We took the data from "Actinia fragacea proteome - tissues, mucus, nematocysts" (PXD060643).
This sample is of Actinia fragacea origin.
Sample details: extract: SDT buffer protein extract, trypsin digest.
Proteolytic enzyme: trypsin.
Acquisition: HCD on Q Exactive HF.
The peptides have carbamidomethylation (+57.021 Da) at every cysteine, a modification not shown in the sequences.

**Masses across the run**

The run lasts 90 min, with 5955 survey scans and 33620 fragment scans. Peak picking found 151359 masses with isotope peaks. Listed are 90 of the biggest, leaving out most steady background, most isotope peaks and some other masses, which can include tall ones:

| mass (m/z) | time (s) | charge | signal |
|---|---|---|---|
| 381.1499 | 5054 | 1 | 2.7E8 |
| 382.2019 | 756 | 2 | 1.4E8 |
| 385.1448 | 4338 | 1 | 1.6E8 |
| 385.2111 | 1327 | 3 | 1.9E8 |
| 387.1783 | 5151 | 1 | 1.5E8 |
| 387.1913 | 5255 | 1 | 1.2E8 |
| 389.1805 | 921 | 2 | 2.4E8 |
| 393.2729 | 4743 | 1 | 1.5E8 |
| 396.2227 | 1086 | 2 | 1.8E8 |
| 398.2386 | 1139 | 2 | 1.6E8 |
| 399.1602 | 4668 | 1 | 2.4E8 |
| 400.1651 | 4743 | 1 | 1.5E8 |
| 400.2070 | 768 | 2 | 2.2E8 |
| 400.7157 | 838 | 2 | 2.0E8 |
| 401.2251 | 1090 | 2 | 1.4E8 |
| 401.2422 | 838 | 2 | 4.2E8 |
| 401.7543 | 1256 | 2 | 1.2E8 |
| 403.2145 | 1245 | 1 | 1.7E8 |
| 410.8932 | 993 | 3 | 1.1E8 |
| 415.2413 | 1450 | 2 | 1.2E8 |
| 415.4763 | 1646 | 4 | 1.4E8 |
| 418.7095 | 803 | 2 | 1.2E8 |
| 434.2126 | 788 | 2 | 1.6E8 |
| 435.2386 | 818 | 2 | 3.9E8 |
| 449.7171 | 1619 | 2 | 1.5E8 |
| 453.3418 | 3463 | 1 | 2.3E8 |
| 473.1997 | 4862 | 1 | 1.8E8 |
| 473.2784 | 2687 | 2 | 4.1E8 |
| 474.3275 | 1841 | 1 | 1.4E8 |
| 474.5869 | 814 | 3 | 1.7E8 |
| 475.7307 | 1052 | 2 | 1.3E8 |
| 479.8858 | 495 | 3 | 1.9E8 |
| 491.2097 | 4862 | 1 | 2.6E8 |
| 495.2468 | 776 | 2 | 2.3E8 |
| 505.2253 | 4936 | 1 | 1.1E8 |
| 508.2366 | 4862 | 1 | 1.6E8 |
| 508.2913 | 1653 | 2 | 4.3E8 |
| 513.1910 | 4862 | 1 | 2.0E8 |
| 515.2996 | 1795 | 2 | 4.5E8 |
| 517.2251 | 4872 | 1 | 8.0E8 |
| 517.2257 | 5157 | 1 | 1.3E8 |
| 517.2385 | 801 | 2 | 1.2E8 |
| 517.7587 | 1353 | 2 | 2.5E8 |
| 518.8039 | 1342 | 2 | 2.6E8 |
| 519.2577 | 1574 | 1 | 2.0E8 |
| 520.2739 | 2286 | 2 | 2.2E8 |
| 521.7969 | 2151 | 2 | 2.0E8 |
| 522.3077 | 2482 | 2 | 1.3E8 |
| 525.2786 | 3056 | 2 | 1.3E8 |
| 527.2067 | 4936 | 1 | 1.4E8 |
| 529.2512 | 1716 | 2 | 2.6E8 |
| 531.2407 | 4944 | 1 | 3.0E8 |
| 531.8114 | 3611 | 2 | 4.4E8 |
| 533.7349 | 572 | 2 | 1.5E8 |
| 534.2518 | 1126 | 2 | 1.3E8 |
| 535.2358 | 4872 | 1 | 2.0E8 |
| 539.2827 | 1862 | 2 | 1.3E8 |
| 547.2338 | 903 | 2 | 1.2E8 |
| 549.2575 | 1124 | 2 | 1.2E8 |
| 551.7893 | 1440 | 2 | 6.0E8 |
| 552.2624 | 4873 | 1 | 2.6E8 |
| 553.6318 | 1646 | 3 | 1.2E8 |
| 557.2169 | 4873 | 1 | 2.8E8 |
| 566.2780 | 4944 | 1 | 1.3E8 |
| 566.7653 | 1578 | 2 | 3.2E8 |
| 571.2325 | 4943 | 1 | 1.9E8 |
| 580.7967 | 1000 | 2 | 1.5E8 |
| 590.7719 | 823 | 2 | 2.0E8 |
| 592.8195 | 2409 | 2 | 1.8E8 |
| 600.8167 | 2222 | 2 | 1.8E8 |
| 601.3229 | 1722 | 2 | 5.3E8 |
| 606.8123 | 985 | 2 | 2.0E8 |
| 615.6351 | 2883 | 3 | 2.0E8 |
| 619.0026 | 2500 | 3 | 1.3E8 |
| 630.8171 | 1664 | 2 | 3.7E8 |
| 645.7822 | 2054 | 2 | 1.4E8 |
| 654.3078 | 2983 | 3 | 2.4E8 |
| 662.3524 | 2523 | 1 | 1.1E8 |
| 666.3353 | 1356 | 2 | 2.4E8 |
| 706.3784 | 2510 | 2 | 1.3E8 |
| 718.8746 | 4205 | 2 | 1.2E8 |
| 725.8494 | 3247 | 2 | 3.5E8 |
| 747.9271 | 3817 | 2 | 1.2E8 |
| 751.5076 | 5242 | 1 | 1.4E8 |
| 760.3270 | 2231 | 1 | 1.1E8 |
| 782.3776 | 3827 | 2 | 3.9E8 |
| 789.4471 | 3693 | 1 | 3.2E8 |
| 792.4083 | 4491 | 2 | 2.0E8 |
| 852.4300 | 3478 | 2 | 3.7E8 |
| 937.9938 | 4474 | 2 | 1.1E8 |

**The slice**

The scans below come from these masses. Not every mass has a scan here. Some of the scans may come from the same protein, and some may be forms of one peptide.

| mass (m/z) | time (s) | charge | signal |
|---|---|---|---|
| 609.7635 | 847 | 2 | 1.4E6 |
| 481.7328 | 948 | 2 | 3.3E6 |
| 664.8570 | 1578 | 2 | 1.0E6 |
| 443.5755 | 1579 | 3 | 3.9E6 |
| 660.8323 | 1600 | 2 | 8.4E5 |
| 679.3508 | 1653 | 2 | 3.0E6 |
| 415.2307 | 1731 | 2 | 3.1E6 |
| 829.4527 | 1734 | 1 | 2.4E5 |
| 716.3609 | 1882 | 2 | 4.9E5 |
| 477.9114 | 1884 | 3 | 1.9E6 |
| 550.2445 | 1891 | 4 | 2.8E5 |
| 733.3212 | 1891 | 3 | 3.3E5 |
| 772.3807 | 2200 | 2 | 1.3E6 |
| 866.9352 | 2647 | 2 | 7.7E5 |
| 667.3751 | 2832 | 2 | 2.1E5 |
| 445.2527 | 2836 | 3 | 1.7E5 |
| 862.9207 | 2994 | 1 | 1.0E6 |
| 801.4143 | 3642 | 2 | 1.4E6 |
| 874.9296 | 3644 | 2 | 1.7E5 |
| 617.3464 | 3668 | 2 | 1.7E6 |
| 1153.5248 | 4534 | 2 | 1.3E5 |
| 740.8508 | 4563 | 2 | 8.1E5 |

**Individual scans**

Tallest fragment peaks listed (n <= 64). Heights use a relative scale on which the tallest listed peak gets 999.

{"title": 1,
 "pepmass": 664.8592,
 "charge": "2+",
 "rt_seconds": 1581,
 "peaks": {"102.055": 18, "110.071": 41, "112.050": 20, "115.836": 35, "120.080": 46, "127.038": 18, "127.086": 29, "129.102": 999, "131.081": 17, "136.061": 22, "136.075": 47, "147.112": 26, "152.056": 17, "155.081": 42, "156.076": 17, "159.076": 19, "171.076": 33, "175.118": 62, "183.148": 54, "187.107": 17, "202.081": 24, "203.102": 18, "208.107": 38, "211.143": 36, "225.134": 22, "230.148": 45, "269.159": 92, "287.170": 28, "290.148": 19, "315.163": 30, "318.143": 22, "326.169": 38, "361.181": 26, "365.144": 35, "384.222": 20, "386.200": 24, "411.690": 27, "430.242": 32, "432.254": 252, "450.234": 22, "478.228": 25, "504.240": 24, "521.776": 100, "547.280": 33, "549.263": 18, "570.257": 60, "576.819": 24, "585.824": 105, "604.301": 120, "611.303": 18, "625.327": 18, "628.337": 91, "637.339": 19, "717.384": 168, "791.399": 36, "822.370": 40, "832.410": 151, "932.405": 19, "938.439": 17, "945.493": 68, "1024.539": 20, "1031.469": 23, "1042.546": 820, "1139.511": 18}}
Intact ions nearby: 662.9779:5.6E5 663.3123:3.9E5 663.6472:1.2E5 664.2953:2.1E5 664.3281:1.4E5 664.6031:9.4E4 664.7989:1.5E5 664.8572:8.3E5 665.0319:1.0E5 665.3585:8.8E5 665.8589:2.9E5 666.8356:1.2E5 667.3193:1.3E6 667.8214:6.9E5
Assignments: a2 = 131.081; b2 = 159.076; y1 = 175.118; int(PL-CO) = 183.148; int(PL) = 211.143; int(TK) = 230.148; b3-H2O = 269.159; b3 = 287.170; int(PLD) = 326.169; b4 = 384.222; y4 = 432.254; y10++ = 521.776; y5 = 547.280; y11-H2O++ = 576.819; y11++ = 585.824; y6 = 604.301; int(PLDLGN[Deamidated]) = 611.303; y7 = 717.384; y8 = 832.410; y9 = 945.493; y10-H2O = 1024.539; y10 = 1042.546
Peptide: GTKPLDLGN[Deamidated]GVTR (high)
From: Fumarylacetoacetase (LOC116295459, A0A6P8HUT2, Actinia tenebrosa)

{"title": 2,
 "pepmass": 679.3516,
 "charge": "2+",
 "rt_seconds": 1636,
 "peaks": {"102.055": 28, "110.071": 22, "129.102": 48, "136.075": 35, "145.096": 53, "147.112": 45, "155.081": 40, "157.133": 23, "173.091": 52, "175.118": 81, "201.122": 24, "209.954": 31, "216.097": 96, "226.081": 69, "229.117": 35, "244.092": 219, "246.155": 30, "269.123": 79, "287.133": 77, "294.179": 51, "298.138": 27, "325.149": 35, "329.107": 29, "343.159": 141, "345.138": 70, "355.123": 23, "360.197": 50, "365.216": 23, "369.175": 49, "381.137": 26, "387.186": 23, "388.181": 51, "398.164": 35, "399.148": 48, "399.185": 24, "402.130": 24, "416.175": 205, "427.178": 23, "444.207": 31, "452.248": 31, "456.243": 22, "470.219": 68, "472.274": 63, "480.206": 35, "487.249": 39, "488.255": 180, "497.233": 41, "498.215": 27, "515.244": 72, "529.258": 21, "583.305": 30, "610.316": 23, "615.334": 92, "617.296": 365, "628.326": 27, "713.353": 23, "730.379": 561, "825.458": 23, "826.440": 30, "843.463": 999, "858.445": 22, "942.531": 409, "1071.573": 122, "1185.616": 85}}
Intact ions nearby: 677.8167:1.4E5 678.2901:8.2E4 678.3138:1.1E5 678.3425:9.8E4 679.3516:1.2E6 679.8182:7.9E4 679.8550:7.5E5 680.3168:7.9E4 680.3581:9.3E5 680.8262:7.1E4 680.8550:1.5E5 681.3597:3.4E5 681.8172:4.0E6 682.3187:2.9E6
Assignments: Imm-E = 102.055; a2 = 145.096; b2-H2O = 155.081; b2 = 173.091; y1 = 175.118; int(EV-CO) = 201.122; int(TN) = 216.097; int(NE-H2O) = 226.081; int(EV) = 229.117; int(NE) = 244.092; y2 = 246.155; b3-H2O = 269.123; b3 = 287.133; int(NEV-H2O) = 325.149; int(NEV) = 343.159; int(TNE) = 345.138; y3 = 360.197; a4 = 388.181; b4-H2O = 398.164; b4-NH3 = 399.148; b4 = 416.175; int(TNEV) = 444.207; int(NEVL) = 456.243; a5 = 487.249; y4 = 488.255; b5-H2O = 497.233; b5-NH3 = 498.215; b5 = 515.244; b6-H2O = 610.316; y5 = 617.296; b6 = 628.326; y6-NH3 = 713.353; y6 = 730.379; y7-H2O = 825.458; y7-NH3 = 826.440; y7 = 843.463; y8 = 942.531; y9 = 1071.573; y10 = 1185.616
Peptide: ATNEVLLEQNAR (high)
From: Zinc finger CCCH domain-containing protein 10-like (LOC116289440, A0A6P8HAU5, Actinia tenebrosa)

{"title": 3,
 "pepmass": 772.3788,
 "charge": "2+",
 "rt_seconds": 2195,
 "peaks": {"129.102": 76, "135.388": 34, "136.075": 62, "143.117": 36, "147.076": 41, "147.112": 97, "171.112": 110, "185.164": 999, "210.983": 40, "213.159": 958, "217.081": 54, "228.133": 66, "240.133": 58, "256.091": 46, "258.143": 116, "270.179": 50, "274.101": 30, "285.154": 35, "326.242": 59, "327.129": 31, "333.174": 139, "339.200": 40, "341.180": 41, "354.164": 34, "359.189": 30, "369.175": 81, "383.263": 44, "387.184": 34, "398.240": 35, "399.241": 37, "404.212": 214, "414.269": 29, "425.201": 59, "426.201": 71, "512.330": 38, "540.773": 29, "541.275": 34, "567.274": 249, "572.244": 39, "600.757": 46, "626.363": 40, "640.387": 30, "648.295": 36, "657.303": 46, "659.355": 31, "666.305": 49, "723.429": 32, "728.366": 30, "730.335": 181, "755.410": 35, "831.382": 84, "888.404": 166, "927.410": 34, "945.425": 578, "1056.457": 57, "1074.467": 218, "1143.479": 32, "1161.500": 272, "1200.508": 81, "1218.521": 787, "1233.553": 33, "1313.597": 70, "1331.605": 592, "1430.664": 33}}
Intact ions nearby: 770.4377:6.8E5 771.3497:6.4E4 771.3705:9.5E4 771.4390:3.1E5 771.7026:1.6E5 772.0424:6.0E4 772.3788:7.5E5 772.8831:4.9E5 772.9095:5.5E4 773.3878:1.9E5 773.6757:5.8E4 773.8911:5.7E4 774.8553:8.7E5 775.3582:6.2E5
Assignments: y1-H2O = 129.102; Imm-Y = 136.075; int(LG-CO) = 143.117; y1 = 147.112; int(LG) = 171.112; a2 = 185.164; b2 = 213.159; int(SE) = 217.081; int(GSE-H2O) = 256.091; y2-H2O = 258.143; int(VLG) = 270.179; int(GSE) = 274.101; b3 = 326.242; y3 = 333.174; b4 = 383.263; y4-NH3 = 387.184; y4 = 404.212; y5 = 567.274; y11-H2O++ = 572.244; y12-H2O++ = 600.757; y13-H2O++ = 657.303; y13++ = 666.305; y6 = 730.335; y7 = 831.382; y8 = 888.404; y9-H2O = 927.410; y9 = 945.425; y10-H2O = 1056.457; y10 = 1074.467; y11-H2O = 1143.479; y11 = 1161.500; y12-H2O = 1200.508; y12 = 1218.521; y13-H2O = 1313.597; y13 = 1331.605; y14 = 1430.664
Peptide: IVLGSEGGTYYAGEK (high)
From: RNA-binding protein RO60 (LOC116296927, A0A6P8HZQ9, Actinia tenebrosa)

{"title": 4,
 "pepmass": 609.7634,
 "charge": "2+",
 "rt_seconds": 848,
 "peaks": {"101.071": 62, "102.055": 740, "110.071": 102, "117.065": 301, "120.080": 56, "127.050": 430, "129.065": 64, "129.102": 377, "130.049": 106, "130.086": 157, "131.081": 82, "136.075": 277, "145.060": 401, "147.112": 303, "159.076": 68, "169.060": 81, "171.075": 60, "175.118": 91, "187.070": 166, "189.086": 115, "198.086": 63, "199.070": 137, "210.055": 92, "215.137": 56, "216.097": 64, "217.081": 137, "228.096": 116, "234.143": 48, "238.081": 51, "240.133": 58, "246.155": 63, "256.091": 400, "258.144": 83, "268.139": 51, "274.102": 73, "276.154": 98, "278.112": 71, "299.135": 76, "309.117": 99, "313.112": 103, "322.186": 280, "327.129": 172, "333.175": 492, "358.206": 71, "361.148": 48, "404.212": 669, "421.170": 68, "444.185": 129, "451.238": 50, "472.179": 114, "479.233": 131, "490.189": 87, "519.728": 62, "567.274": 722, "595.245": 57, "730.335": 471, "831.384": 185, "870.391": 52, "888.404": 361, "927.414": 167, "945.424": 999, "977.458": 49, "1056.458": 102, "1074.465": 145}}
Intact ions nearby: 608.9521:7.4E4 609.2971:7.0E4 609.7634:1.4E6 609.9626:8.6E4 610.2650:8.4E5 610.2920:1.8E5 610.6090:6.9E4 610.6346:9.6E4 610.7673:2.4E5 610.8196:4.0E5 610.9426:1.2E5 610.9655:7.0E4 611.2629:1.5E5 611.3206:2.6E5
Against scan 3, the neutral mass is about 325.23 Da lighter. Shared peaks include that scan's y3, y4, y5, y6, y7, y8, y9 and y10.
Assignments: int(AG-CO) = 101.071; Imm-E = 102.055; a2 = 117.065; b2-H2O = 127.050; int(AG) = 129.065; y1-H2O = 129.102; y1-NH3 = 130.086; int(GT-CO) = 131.081; Imm-Y = 136.075; b2 = 145.060; y1 = 147.112; int(GT) = 159.076; int(EG-H2O) = 169.060; int(EG) = 187.070; int(SE-CO) = 189.086; int(GGT-H2O) = 198.086; int(SE-H2O) = 199.070; int(GGT) = 216.097; int(SE) = 217.081; b3-H2O = 256.091; y2-H2O = 258.144; b3 = 274.102; y2 = 276.154; b4-H2O = 313.112; y3 = 333.175; y4 = 404.212; int(YAGE) = 421.170; y5 = 567.274; y6 = 730.335; y7 = 831.384; y8-H2O = 870.391; y8 = 888.404; y9-H2O = 927.414; y9 = 945.424; y10-H2O = 1056.458; y10 = 1074.465
Peptide: GSEGGTYYAGEK (high)
From: RNA-binding protein RO60 (LOC116296927, A0A6P8HZQ9, Actinia tenebrosa)

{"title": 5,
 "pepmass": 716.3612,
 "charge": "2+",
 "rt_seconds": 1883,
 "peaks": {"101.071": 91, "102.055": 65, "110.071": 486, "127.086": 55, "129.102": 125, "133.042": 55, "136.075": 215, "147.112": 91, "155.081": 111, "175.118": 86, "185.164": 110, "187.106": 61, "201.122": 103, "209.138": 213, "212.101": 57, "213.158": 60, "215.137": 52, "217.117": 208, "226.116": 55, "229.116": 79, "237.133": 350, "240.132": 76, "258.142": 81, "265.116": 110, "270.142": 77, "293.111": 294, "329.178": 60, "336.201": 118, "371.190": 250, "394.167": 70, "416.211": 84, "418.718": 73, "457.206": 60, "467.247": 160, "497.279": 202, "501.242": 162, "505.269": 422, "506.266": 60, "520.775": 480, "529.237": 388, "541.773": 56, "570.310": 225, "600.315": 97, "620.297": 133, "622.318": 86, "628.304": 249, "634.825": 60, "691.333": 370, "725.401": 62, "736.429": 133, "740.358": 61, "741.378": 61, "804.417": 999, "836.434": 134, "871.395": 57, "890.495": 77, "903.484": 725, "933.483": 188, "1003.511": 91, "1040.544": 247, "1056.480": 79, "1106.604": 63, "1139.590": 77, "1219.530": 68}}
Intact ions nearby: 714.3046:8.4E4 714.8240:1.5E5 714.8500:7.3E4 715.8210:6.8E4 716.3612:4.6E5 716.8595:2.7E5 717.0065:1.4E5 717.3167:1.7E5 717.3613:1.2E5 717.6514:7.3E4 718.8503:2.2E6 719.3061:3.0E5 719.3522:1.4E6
Assignments: Imm-E = 102.055; Imm-H = 110.071; Imm-Y = 136.075; y1 = 175.118; int(VL-CO) = 185.164; int(VS) = 187.106; int(EV-CO) = 201.122; int(VH-CO) = 209.138; int(VL) = 213.158; int(EV) = 229.116; int(VH) = 237.133; a2 = 265.116; b2 = 293.111; int(VHV) = 336.201; a4 = 501.242; y5 = 505.269; y10++ = 520.775; b4 = 529.237; y11++ = 570.310; y6 = 620.297; b5 = 628.304; y12++ = 634.825; y7 = 691.333; y8 = 804.417; y9 = 903.484; y10 = 1040.544
Peptide: YEVHVLADGVSSR (high)
From: Isochorismatase domain-containing protein 1-like (LOC116298467, A0A6P8I4K3, Actinia tenebrosa)

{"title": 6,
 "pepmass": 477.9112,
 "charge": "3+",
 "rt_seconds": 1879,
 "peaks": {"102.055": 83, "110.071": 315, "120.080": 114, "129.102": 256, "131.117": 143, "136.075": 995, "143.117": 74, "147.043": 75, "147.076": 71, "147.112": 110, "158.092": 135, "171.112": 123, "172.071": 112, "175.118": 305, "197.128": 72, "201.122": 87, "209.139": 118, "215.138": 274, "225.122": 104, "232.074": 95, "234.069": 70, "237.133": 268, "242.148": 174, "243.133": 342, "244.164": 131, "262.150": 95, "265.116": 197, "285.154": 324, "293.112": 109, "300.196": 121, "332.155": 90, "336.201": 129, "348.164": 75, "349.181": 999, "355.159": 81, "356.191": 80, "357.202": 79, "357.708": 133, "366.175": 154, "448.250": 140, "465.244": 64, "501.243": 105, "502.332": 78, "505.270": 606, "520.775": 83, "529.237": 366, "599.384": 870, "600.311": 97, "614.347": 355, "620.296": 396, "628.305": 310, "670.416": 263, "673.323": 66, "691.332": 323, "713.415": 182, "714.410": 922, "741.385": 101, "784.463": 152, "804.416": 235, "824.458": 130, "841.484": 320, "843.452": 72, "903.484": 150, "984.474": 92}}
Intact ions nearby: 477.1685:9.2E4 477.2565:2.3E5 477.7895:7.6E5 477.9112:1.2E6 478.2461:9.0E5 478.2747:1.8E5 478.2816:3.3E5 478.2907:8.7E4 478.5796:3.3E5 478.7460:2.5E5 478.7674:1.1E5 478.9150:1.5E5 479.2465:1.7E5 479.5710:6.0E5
The same neutral mass as scan 5, in a different charge state and at about the same time. The peaks in common include that scan's b5, y1, y5, y6, y7, y8, y9 and y10++.
Assignments: Imm-E = 102.055; Imm-H = 110.071; Imm-Y = 136.075; y1-NH3 = 158.092; y1 = 175.118; int(VH-CO) = 209.139; int(VH) = 237.133; y2 = 262.150; a2 = 265.116; b2 = 293.112; y3-NH3 = 332.155; int(VHV) = 336.201; int(EVH-H2O) = 348.164; y3 = 349.181; int(EVH) = 366.175; y4 = 448.250; int(EVHV) = 465.244; a4 = 501.243; y5 = 505.270; y10++ = 520.775; b4 = 529.237; a5 = 600.311; y6 = 620.296; b5 = 628.305; y7-H2O = 673.323; y7 = 691.332; b6 = 741.385; y8 = 804.416; y9 = 903.484; b9 = 984.474
Peptide: YEVHVLADGVSSR (high)
From: Isochorismatase domain-containing protein 1-like (LOC116298467, A0A6P8I4K3, Actinia tenebrosa)

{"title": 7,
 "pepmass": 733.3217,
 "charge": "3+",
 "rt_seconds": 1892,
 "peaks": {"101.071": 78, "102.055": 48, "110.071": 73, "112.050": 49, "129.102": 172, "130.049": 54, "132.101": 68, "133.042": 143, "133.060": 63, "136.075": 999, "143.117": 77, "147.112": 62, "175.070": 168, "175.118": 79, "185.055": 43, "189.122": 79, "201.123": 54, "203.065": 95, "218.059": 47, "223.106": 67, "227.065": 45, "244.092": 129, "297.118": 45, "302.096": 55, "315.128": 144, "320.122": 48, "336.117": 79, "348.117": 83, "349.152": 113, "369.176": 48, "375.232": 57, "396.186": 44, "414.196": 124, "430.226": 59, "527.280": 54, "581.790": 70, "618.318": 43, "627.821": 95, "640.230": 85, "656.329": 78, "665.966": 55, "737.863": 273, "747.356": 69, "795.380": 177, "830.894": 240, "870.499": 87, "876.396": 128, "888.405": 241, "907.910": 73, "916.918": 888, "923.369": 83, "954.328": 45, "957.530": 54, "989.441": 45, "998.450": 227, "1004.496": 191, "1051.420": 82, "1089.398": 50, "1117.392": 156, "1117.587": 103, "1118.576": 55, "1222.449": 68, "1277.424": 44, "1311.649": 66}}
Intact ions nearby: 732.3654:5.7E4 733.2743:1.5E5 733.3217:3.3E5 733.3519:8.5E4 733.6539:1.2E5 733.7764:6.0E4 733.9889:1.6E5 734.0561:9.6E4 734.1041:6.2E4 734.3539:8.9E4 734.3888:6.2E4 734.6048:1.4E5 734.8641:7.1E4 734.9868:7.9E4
Assignments: Imm-E = 102.055; Imm-H = 110.071; Imm-Y = 136.075; a2 = 175.070; y1 = 175.118; b2-H2O = 185.055; int(SL) = 201.123; b2 = 203.065; int(EN) = 244.092; int(DAD) = 302.096; int(YGD) = 336.117; b3-H2O = 348.117; y3 = 375.232; y5 = 618.318; y10++ = 627.821; y11++ = 656.329; y17+++ = 665.966; y12++ = 737.863; y6 = 747.356; y13++ = 795.380; y14++ = 830.894; y7 = 876.396; y15++ = 888.405; y16-H2O++ = 907.910; y16++ = 916.918; y17-H2O++ = 989.441; y17++ = 998.450; y8 = 1004.496; y9 = 1117.587; y11 = 1311.649
Peptide: DSYGDADYGHLKEENESLR (high)
From: Zinc finger CCCH domain-containing protein 10-like (LOC116289440, A0A6P8HAU5, Actinia tenebrosa)

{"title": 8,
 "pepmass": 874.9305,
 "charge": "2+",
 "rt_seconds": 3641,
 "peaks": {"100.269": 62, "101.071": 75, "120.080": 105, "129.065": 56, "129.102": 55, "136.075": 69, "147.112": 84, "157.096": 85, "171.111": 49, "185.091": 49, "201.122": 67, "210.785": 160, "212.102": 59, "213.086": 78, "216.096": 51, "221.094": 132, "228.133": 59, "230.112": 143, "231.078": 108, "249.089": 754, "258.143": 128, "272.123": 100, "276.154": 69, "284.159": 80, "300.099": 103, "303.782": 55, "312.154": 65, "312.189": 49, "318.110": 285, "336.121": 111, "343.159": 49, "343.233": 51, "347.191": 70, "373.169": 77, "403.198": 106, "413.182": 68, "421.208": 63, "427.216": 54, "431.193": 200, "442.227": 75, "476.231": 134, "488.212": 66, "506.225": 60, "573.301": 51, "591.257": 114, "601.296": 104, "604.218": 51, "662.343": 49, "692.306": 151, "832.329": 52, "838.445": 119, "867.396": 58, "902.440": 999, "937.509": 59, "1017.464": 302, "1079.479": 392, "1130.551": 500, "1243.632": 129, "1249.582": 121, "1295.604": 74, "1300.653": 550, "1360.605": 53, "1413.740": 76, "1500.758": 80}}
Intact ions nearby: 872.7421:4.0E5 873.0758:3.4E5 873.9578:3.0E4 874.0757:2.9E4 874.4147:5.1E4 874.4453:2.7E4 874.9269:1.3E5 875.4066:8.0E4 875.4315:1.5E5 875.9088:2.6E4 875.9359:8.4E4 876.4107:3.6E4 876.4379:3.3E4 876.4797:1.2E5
Assignments: y1-H2O = 129.102; y1 = 147.112; int(IG) = 171.111; b2-CH4SO = 185.091; int(SI) = 201.122; a2 = 221.094; b2-H2O = 231.078; b2 = 249.089; int(SIG) = 258.143; b3-CH4SO = 272.123; int(PLT) = 312.189; b3-H2O = 318.110; b3 = 336.121; int(PLTD) = 427.216; b4-H2O = 431.193; b5-CH4SO = 442.227; b5-H2O = 488.212; b5 = 506.225; b6-H2O = 601.296; y9 = 1017.464; y10 = 1130.551; y11 = 1243.632; y12 = 1300.653; y13 = 1413.740; y14 = 1500.758
Peptide: M[Oxidation]TSIGILEPLTDEADK (fairly high)
From: RNA-binding protein RO60 (LOC116296927, A0A6P8HZQ9, Actinia tenebrosa)

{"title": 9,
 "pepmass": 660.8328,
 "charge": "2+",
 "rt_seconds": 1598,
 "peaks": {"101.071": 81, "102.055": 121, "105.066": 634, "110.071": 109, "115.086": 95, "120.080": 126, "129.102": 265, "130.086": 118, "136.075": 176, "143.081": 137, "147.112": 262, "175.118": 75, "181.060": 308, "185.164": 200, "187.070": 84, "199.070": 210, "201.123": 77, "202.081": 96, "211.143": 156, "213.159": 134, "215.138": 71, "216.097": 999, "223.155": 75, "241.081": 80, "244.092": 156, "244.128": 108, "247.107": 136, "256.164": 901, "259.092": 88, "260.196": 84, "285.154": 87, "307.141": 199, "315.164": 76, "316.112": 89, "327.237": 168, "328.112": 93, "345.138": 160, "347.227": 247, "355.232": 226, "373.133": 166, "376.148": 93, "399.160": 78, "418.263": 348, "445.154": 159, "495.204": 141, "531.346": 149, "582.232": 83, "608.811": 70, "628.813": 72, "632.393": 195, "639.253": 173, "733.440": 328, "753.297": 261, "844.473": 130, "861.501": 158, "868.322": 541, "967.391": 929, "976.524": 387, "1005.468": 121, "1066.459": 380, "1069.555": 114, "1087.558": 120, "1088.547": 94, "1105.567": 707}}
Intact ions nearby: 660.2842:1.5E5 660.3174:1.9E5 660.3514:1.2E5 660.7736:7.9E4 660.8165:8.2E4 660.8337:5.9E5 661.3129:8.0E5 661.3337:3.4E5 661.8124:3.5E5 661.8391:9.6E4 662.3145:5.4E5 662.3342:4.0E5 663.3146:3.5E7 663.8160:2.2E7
Assignments: Imm-Q = 101.071; Imm-E = 102.055; y1-H2O = 129.102; y1-NH3 = 130.086; y1 = 147.112; b2-NH3 = 199.070; b2 = 216.097; y2 = 260.196; b3-NH3 = 328.112; b3 = 345.138; y3 = 347.227; int(QED) = 373.133; y4 = 418.263; y5 = 531.346; y6 = 632.393; y7 = 733.440; y8-NH3 = 844.473; y8 = 861.501; y9 = 976.524; y10-H2O = 1087.558; y10-NH3 = 1088.547; y10 = 1105.567
Peptide: SQEDQTTIASLK (high)
From: Cilia- and flagella-associated protein 58-like (LOC116308428, A0A6P8J4W9, Actinia tenebrosa)

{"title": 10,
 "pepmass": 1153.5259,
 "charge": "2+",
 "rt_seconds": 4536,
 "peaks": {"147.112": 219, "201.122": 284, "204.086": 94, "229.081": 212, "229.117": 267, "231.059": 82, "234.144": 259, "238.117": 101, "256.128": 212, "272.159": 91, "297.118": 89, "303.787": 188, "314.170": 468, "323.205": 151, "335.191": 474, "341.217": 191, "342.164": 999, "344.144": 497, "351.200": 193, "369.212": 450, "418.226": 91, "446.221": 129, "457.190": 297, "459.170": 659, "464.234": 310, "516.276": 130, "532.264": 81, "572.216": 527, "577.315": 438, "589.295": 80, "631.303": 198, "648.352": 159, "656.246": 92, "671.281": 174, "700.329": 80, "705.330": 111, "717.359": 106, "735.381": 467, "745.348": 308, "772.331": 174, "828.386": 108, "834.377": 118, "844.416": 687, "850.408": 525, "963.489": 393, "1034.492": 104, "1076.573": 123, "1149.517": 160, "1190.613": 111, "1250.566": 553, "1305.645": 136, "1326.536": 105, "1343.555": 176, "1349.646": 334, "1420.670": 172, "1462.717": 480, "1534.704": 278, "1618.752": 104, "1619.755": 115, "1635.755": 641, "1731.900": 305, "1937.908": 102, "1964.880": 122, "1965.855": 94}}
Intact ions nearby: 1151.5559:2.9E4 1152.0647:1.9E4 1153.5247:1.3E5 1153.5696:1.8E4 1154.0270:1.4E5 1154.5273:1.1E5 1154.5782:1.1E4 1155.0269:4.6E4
Assignments: y1 = 147.112; int(VT) = 201.122; b2 = 229.081; int(DI) = 229.117; int(DD) = 231.059; y2 = 234.144; int(SAL) = 272.159; a3 = 314.170; y3 = 335.191; int(NLL) = 341.217; b3 = 342.164; int(DID) = 344.144; y4-H2O = 446.221; b4 = 457.190; int(DIDD) = 459.170; y4 = 464.234; b5 = 572.216; y5 = 577.315; y6 = 648.352; b6 = 671.281; y7 = 735.381; b7 = 772.331; y8 = 850.408; y9 = 963.489; y10 = 1076.573; y11 = 1190.613; y12 = 1305.645; b12-NH3 = 1326.536; b12 = 1343.555; y13 = 1420.670; y14 = 1534.704; y15-NH3 = 1618.752; y15-NH3 isotope = 1619.755; y15 = 1635.755; y18 = 1964.880
Peptide: [Acetyl]-ADIDDVTNDDNLLDSALETSK (high)
From: Polyadenylate-binding protein 2-B-like (LOC116297830, A0A6P8I9Y2, Actinia tenebrosa)

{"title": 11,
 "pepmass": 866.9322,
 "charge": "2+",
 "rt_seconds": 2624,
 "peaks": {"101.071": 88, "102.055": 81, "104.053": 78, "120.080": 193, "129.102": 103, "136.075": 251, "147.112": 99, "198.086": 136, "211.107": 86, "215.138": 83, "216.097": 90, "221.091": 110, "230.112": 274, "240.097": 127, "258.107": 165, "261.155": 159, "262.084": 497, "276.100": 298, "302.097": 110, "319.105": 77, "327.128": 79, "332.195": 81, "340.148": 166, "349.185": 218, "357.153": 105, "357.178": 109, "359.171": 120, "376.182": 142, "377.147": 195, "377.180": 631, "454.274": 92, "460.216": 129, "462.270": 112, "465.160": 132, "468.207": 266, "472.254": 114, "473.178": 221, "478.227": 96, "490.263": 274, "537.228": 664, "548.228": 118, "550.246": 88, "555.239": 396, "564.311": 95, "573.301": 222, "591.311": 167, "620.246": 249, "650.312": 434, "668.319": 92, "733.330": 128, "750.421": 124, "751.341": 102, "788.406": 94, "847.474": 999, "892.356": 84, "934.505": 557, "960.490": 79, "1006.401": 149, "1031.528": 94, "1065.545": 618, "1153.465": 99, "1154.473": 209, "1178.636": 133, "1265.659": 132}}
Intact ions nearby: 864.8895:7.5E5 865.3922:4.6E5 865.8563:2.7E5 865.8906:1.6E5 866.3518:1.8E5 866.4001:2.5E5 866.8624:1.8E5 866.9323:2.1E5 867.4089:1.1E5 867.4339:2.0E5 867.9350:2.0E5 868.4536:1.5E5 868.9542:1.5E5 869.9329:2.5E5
Assignments: Imm-Q = 101.071; Imm-E = 102.055; Imm-M = 104.053; y1-H2O = 129.102; y1 = 147.112; b2 = 211.107; b3 = 340.148; y4 = 454.274; b4 = 468.207; b5-H2O = 537.228; b5 = 555.239; int(PPAQGI) = 564.311; b6-H2O = 650.312; b6 = 668.319; y7 = 750.421; y8 = 847.474; y9 = 934.505; y10 = 1065.545; y11 = 1178.636; y12 = 1265.659
Peptide: [Gln->pyro-Glu]-QVEQSIMSPPAQGIHK (high)
From: Polyadenylate-binding protein 2-B-like (LOC116297830, A0A6P8I9Y2, Actinia tenebrosa)

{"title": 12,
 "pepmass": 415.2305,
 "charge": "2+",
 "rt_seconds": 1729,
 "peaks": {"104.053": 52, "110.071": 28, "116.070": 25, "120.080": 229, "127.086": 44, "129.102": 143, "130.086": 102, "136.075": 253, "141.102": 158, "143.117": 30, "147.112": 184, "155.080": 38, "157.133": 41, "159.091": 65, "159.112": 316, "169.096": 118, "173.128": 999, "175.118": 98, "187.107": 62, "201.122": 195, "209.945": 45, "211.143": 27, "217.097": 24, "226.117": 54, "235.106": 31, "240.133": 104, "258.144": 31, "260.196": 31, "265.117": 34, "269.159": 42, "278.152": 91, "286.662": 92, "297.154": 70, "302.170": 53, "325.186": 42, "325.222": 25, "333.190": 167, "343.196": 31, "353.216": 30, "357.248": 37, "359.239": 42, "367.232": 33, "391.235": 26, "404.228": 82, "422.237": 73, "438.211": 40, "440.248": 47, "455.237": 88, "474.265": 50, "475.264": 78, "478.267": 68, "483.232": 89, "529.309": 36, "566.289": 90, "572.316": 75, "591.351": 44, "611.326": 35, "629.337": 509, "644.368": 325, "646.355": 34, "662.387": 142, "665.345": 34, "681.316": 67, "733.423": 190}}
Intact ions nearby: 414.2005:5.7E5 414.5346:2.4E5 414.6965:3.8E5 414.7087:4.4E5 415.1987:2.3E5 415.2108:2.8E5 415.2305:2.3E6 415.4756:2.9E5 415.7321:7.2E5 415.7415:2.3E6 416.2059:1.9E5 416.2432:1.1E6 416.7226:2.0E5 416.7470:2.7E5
Assignments: int(GP-CO) = 127.086; y1-H2O = 129.102; y1-NH3 = 130.086; int(PA-CO) = 141.102; y1 = 147.112; int(GP) = 155.080; Imm-W = 159.091; int(PA) = 169.096; a2 = 173.128; b2 = 201.122; int(GPA) = 226.117; b3-H2O = 240.133; b3 = 258.144; y5-NH3++ = 278.152; y5++ = 286.662; int(GPAA) = 297.154; y2 = 333.190; y3 = 404.228; y4 = 475.264; y5 = 572.316; y6 = 629.337
Peptide: SLGPAAWK (high)
From: Fumarylacetoacetase (LOC116295459, A0A6P8HUT2, Actinia tenebrosa)

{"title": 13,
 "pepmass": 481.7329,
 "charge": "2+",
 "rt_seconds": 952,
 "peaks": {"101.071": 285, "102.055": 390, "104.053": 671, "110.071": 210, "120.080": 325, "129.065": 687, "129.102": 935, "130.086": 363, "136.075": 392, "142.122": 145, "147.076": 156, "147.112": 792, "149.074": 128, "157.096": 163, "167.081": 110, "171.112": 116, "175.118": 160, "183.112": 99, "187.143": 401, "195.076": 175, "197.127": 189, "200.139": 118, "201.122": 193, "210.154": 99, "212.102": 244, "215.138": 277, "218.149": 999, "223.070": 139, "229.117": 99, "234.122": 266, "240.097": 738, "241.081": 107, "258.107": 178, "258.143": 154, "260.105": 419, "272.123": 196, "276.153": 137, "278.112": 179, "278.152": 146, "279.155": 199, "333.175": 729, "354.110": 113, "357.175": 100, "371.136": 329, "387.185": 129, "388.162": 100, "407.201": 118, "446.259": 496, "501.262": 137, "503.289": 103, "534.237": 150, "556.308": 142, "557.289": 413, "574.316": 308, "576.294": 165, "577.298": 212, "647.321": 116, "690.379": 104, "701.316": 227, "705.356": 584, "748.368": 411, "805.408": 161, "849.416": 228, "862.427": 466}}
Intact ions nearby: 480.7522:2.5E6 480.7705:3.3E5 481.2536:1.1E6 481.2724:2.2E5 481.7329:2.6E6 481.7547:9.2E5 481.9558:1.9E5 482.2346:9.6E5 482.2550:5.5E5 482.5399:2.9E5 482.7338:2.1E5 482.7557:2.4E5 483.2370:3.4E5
Assignments: Imm-Q = 101.071; a1 = 102.055; Imm-M = 104.053; y1-H2O = 129.102; y1-NH3 = 130.086; y1 = 147.112; y2-H2O = 200.139; y2-NH3 = 201.122; y2 = 218.149; int(ID) = 229.117; b2-H2O = 240.097; b2-NH3 = 241.081; b2 = 258.107; int(QM) = 260.105; y3 = 333.175; int(QID) = 357.175; b3-H2O = 371.136; int(QMQ) = 388.162; y4 = 446.259; y5-H2O = 556.308; y5-NH3 = 557.289; y5 = 574.316; y6 = 705.356
Peptide: EQMQIDAK (high)
From: RNA-binding protein RO60 (LOC116296927, A0A6P8HZQ9, Actinia tenebrosa)

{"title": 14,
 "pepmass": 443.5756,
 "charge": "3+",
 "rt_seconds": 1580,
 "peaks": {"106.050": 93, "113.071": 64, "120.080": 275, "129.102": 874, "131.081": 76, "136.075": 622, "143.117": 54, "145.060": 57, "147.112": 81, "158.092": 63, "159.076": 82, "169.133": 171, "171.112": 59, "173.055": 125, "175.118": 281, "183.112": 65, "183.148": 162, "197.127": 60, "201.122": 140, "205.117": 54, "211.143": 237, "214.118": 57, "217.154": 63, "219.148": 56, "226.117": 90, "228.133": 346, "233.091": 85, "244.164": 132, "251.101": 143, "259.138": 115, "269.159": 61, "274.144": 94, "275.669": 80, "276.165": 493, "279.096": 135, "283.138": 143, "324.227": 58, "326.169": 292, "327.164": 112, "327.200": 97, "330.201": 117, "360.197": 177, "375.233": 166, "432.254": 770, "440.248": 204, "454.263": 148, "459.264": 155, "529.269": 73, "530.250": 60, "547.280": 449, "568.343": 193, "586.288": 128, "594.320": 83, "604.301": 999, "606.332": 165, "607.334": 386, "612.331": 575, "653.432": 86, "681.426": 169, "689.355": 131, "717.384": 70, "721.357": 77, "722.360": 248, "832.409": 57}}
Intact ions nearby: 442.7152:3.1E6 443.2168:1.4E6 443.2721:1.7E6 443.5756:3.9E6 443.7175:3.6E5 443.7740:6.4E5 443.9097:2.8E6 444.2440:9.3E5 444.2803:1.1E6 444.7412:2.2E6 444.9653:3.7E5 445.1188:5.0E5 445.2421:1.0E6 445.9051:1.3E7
Same neutral mass as scan 1, at another charge and at about the same time. Shared peaks include that scan's b2, y1, y4, y5, y6, y7 and y8.
Assignments: a2 = 131.081; y1-NH3 = 158.092; b2 = 159.076; y1 = 175.118; y2-NH3 = 259.138; b3-H2O = 269.159; y5++ = 274.144; y2 = 276.165; int(PLD) = 326.169; int(TKP) = 327.200; y3 = 375.233; y4 = 432.254; int(KPLD) = 454.263; y5-H2O = 529.269; y5-NH3 = 530.250; y5 = 547.280; y6-H2O = 586.288; b6-H2O = 594.320; y6 = 604.301; b6 = 612.331; y7 = 717.384; y8 = 832.409
Peptide: GTKPLDLGN[Deamidated]GVTR (high)
From: Fumarylacetoacetase (LOC116295459, A0A6P8HUT2, Actinia tenebrosa)

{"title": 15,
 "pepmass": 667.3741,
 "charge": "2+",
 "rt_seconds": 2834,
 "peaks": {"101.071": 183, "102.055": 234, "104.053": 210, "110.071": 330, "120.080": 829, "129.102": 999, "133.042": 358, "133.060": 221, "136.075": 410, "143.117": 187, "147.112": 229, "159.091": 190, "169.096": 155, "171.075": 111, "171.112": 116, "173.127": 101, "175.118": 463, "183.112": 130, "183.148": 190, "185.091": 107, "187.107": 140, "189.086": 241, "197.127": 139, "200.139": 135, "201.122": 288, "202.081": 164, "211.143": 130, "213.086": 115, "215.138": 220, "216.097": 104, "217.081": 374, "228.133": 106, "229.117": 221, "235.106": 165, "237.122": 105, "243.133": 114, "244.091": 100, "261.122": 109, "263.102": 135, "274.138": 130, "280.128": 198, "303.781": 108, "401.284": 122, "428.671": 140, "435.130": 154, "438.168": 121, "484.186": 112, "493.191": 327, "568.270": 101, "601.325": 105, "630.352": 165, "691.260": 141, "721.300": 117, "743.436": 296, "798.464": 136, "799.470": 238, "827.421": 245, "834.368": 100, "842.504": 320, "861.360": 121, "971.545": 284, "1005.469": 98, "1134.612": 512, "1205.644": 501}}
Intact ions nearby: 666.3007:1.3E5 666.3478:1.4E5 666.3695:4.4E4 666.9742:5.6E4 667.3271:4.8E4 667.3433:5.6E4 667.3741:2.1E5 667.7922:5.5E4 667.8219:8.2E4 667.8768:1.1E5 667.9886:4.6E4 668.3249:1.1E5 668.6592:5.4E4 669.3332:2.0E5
Assignments: Imm-E = 102.055; Imm-Y = 136.075; y1 = 175.118; b2-NH3 = 183.112; b2 = 200.139; y3 = 401.284; y5 = 630.352; y6 = 743.436; y7 = 842.504; y8 = 971.545; y9 = 1134.612; y10 = 1205.644
Peptide: KAYEVLNDILR (high)
From: RNA-binding protein RO60 (LOC116296927, A0A6P8HZQ9, Actinia tenebrosa)

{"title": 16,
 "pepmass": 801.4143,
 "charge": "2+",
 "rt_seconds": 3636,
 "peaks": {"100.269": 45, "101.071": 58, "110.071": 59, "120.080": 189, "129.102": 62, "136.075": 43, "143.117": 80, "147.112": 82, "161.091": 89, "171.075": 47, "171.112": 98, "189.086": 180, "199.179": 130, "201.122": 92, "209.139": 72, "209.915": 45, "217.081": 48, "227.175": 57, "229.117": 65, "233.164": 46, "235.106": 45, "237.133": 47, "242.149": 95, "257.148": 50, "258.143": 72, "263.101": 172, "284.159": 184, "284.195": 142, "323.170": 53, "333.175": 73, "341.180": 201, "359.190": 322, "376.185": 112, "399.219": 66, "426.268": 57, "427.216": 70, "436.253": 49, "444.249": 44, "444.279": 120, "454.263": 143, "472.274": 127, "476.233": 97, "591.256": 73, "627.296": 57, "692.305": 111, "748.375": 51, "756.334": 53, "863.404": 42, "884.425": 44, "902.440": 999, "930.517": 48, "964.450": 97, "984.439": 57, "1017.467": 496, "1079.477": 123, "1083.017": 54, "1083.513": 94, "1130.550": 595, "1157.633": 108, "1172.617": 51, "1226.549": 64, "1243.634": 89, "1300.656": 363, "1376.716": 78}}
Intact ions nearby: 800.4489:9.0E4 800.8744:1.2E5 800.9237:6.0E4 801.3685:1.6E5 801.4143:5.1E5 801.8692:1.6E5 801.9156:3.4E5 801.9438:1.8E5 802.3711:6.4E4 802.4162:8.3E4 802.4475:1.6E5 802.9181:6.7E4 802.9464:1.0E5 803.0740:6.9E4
Against scan 8, the neutral mass is about 147.03 Da lighter. The two peak together, so the shorter may have broken off the longer in the ion source. Shared peaks include that scan's y1, y9, y10, y11 and y12. Moved by the same mass: scan 8's b3 to 189.086 (b2 here), b5 to 359.190 (b4 here).
Assignments: y1-H2O = 129.102; y1 = 147.112; a2 = 161.091; b2-H2O = 171.075; b2 = 189.086; int(SIG) = 258.143; b3-H2O = 284.159; int(IGI) = 284.195; y3 = 333.175; b4-H2O = 341.180; b4 = 359.190; int(PLTD) = 427.216; a5 = 444.279; b5-H2O = 454.263; b5 = 472.274; int(PLTDEA) = 627.296; y9 = 1017.467; y10 = 1130.550; y11 = 1243.634; y12 = 1300.656
Peptide: TSIGILEPLTDEADK (high)
From: RNA-binding protein RO60 (LOC116296927, A0A6P8HZQ9, Actinia tenebrosa)

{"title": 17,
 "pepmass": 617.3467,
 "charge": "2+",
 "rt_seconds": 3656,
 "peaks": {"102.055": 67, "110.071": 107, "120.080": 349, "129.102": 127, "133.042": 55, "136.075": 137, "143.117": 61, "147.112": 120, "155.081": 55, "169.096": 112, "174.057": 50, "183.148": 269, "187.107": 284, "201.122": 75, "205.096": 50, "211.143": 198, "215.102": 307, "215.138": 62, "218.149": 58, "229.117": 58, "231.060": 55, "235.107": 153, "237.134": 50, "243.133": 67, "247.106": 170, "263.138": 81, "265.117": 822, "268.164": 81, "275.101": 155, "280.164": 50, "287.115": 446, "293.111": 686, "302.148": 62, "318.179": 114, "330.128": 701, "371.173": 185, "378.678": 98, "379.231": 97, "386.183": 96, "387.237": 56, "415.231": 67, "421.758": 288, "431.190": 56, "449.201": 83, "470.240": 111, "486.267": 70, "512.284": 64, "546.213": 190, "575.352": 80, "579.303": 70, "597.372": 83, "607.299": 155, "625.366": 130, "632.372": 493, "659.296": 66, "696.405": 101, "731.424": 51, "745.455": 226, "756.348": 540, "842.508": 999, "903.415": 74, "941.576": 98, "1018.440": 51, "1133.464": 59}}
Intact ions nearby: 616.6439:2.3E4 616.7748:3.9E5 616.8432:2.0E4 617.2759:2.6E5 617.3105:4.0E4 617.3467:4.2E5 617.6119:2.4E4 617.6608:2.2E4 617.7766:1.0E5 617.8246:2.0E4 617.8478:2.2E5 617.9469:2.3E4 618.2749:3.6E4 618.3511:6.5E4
Assignments: a1 = 102.055; Imm-F = 120.080; y1-H2O = 129.102; Imm-Y = 136.075; y1 = 147.112; int(GP) = 155.081; int(PL-CO) = 183.148; y2-NH3 = 201.122; int(PL) = 211.143; y2 = 218.149; int(YV) = 263.138; a2 = 265.117; int(PLG) = 268.164; b2-H2O = 275.101; b2 = 293.111; int(GPF) = 302.148; int(LGPF) = 415.231; y8++ = 421.758; int(PLGPF) = 512.284; y5 = 575.352; int(PLGPFL) = 625.366; y6 = 632.372; y7 = 745.455; y8 = 842.508; y9 = 941.576
Peptide: EYVPLGPFLAK (high)
From: Fumarylacetoacetase (LOC116295459, A0A6P8HUT2, Actinia tenebrosa)

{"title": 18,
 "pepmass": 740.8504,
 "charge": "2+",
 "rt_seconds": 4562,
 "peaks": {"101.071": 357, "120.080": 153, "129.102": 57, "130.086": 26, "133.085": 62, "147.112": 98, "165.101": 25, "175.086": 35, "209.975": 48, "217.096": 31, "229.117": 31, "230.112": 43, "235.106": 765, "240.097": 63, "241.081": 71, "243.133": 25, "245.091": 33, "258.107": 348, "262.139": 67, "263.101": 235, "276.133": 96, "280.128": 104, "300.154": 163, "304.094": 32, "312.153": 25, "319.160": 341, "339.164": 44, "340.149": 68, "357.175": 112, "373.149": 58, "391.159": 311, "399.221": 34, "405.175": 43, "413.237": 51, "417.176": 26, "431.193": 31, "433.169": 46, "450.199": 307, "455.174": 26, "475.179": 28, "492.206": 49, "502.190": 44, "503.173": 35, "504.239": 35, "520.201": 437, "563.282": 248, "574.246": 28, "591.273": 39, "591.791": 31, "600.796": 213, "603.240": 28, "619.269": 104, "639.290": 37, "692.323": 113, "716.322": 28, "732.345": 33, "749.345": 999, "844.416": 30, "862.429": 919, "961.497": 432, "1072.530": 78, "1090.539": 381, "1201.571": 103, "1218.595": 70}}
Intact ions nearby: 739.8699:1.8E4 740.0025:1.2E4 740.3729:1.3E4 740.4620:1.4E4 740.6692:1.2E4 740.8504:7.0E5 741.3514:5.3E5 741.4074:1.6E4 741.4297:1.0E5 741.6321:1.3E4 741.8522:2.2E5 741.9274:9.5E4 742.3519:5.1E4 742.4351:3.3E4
Assignments: Imm-Q = 101.071; Imm-F = 120.080; y1-H2O = 129.102; y1-NH3 = 130.086; y1 = 147.112; int(EV) = 229.117; int(QE-CO) = 230.112; a2 = 235.106; int(QE-H2O) = 240.097; int(EL) = 243.133; b2-H2O = 245.091; int(QE) = 258.107; y2 = 262.139; b2 = 263.101; int(FQ) = 276.133; int(LGE) = 300.154; int(MGD) = 304.094; y3 = 319.160; int(QEV-H2O) = 339.164; int(QEV) = 357.175; b3-H2O = 373.149; b3 = 391.159; int(EVLG) = 399.221; int(FQE) = 405.175; int(LGEL) = 413.237; int(LMGD) = 417.176; int(GELM) = 431.193; y4-NH3 = 433.169; y4 = 450.199; a4 = 492.206; b4-H2O = 502.190; b4-NH3 = 503.173; int(FQEV) = 504.239; b4 = 520.201; y5 = 563.282; a5 = 591.273; y11-H2O++ = 600.796; b5 = 619.269; y6 = 692.323; b6 = 732.345; y7 = 749.345; y8-H2O = 844.416; y8 = 862.429; y9 = 961.497; y10-H2O = 1072.530; y10 = 1090.539; y11 = 1218.595
Peptide: DFQEVLGELMGDK (high)
From: Cilia- and flagella-associated protein 58-like (LOC116308428, A0A6P8J4W9, Actinia tenebrosa)

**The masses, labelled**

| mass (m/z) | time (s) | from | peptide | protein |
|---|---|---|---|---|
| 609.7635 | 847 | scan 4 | GSEGGTYYAGEK | RNA-binding protein RO60 (A0A6P8HZQ9) |
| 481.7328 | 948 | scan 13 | EQMQIDAK | RNA-binding protein RO60 (A0A6P8HZQ9) |
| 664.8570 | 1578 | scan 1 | GTKPLDLGN[Deamidated]GVTR | Fumarylacetoacetase (A0A6P8HUT2) |
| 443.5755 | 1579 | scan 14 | GTKPLDLGN[Deamidated]GVTR | Fumarylacetoacetase (A0A6P8HUT2) |
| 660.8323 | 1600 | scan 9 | SQEDQTTIASLK | Cilia- and flagella-associated protein 58-like (A0A6P8J4W9) |
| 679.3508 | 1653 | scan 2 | ATNEVLLEQNAR | Zinc finger CCCH domain-containing protein 10-like (A0A6P8HAU5) |
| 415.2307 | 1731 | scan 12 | SLGPAAWK | Fumarylacetoacetase (A0A6P8HUT2) |
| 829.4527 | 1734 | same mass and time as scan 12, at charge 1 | SLGPAAWK | Fumarylacetoacetase (A0A6P8HUT2) |
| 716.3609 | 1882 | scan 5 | YEVHVLADGVSSR | Isochorismatase domain-containing protein 1-like (A0A6P8I4K3) |
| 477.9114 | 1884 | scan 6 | YEVHVLADGVSSR | Isochorismatase domain-containing protein 1-like (A0A6P8I4K3) |
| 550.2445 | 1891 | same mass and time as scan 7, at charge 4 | DSYGDADYGHLKEENESLR | Zinc finger CCCH domain-containing protein 10-like (A0A6P8HAU5) |
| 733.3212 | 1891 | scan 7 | DSYGDADYGHLKEENESLR | Zinc finger CCCH domain-containing protein 10-like (A0A6P8HAU5) |
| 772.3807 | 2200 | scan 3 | IVLGSEGGTYYAGEK | RNA-binding protein RO60 (A0A6P8HZQ9) |
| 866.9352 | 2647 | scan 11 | [Gln->pyro-Glu]-QVEQSIMSPPAQGIHK | Polyadenylate-binding protein 2-B-like (A0A6P8I9Y2) |
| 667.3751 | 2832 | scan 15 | KAYEVLNDILR | RNA-binding protein RO60 (A0A6P8HZQ9) |
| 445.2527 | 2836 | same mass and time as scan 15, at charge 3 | KAYEVLNDILR | RNA-binding protein RO60 (A0A6P8HZQ9) |
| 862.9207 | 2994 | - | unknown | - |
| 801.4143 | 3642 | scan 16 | TSIGILEPLTDEADK | RNA-binding protein RO60 (A0A6P8HZQ9) |
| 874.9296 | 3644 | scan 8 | M[Oxidation]TSIGILEPLTDEADK | RNA-binding protein RO60 (A0A6P8HZQ9) |
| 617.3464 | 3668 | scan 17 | EYVPLGPFLAK | Fumarylacetoacetase (A0A6P8HUT2) |
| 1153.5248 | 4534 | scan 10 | [Acetyl]-ADIDDVTNDDNLLDSALETSK | Polyadenylate-binding protein 2-B-like (A0A6P8I9Y2) |
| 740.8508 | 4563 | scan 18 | DFQEVLGELMGDK | Cilia- and flagella-associated protein 58-like (A0A6P8J4W9) |

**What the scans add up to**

- Scans 1, 12, 14 and 17: 3 peptides of Fumarylacetoacetase (LOC116295459, A0A6P8HUT2, Actinia tenebrosa). These scans cover residues 72-79, 243-253 and 369-381 of its 418 residues.
- Scans 2 and 7: 2 peptides of Zinc finger CCCH domain-containing protein 10-like (LOC116289440, A0A6P8HAU5, Actinia tenebrosa). These scans cover residues 172-190 and 205-216 of its 307 residues.
- Scans 3, 4, 8, 13, 15 and 16: 6 peptides of RNA-binding protein RO60 (LOC116296927, A0A6P8HZQ9, Actinia tenebrosa). These scans cover residues 54-68, 127-137, 303-318 and 505-512 of its 556 residues.
- Scans 9 and 18: 2 peptides of Cilia- and flagella-associated protein 58-like (LOC116308428, A0A6P8J4W9, Actinia tenebrosa). These scans cover residues 25-37 and 88-99 of its 879 residues.
- Scans 10 and 11: 2 peptides of Polyadenylate-binding protein 2-B-like (LOC116297830, A0A6P8I9Y2, Actinia tenebrosa). These scans cover residues 2-22 and 70-85 of its 231 residues.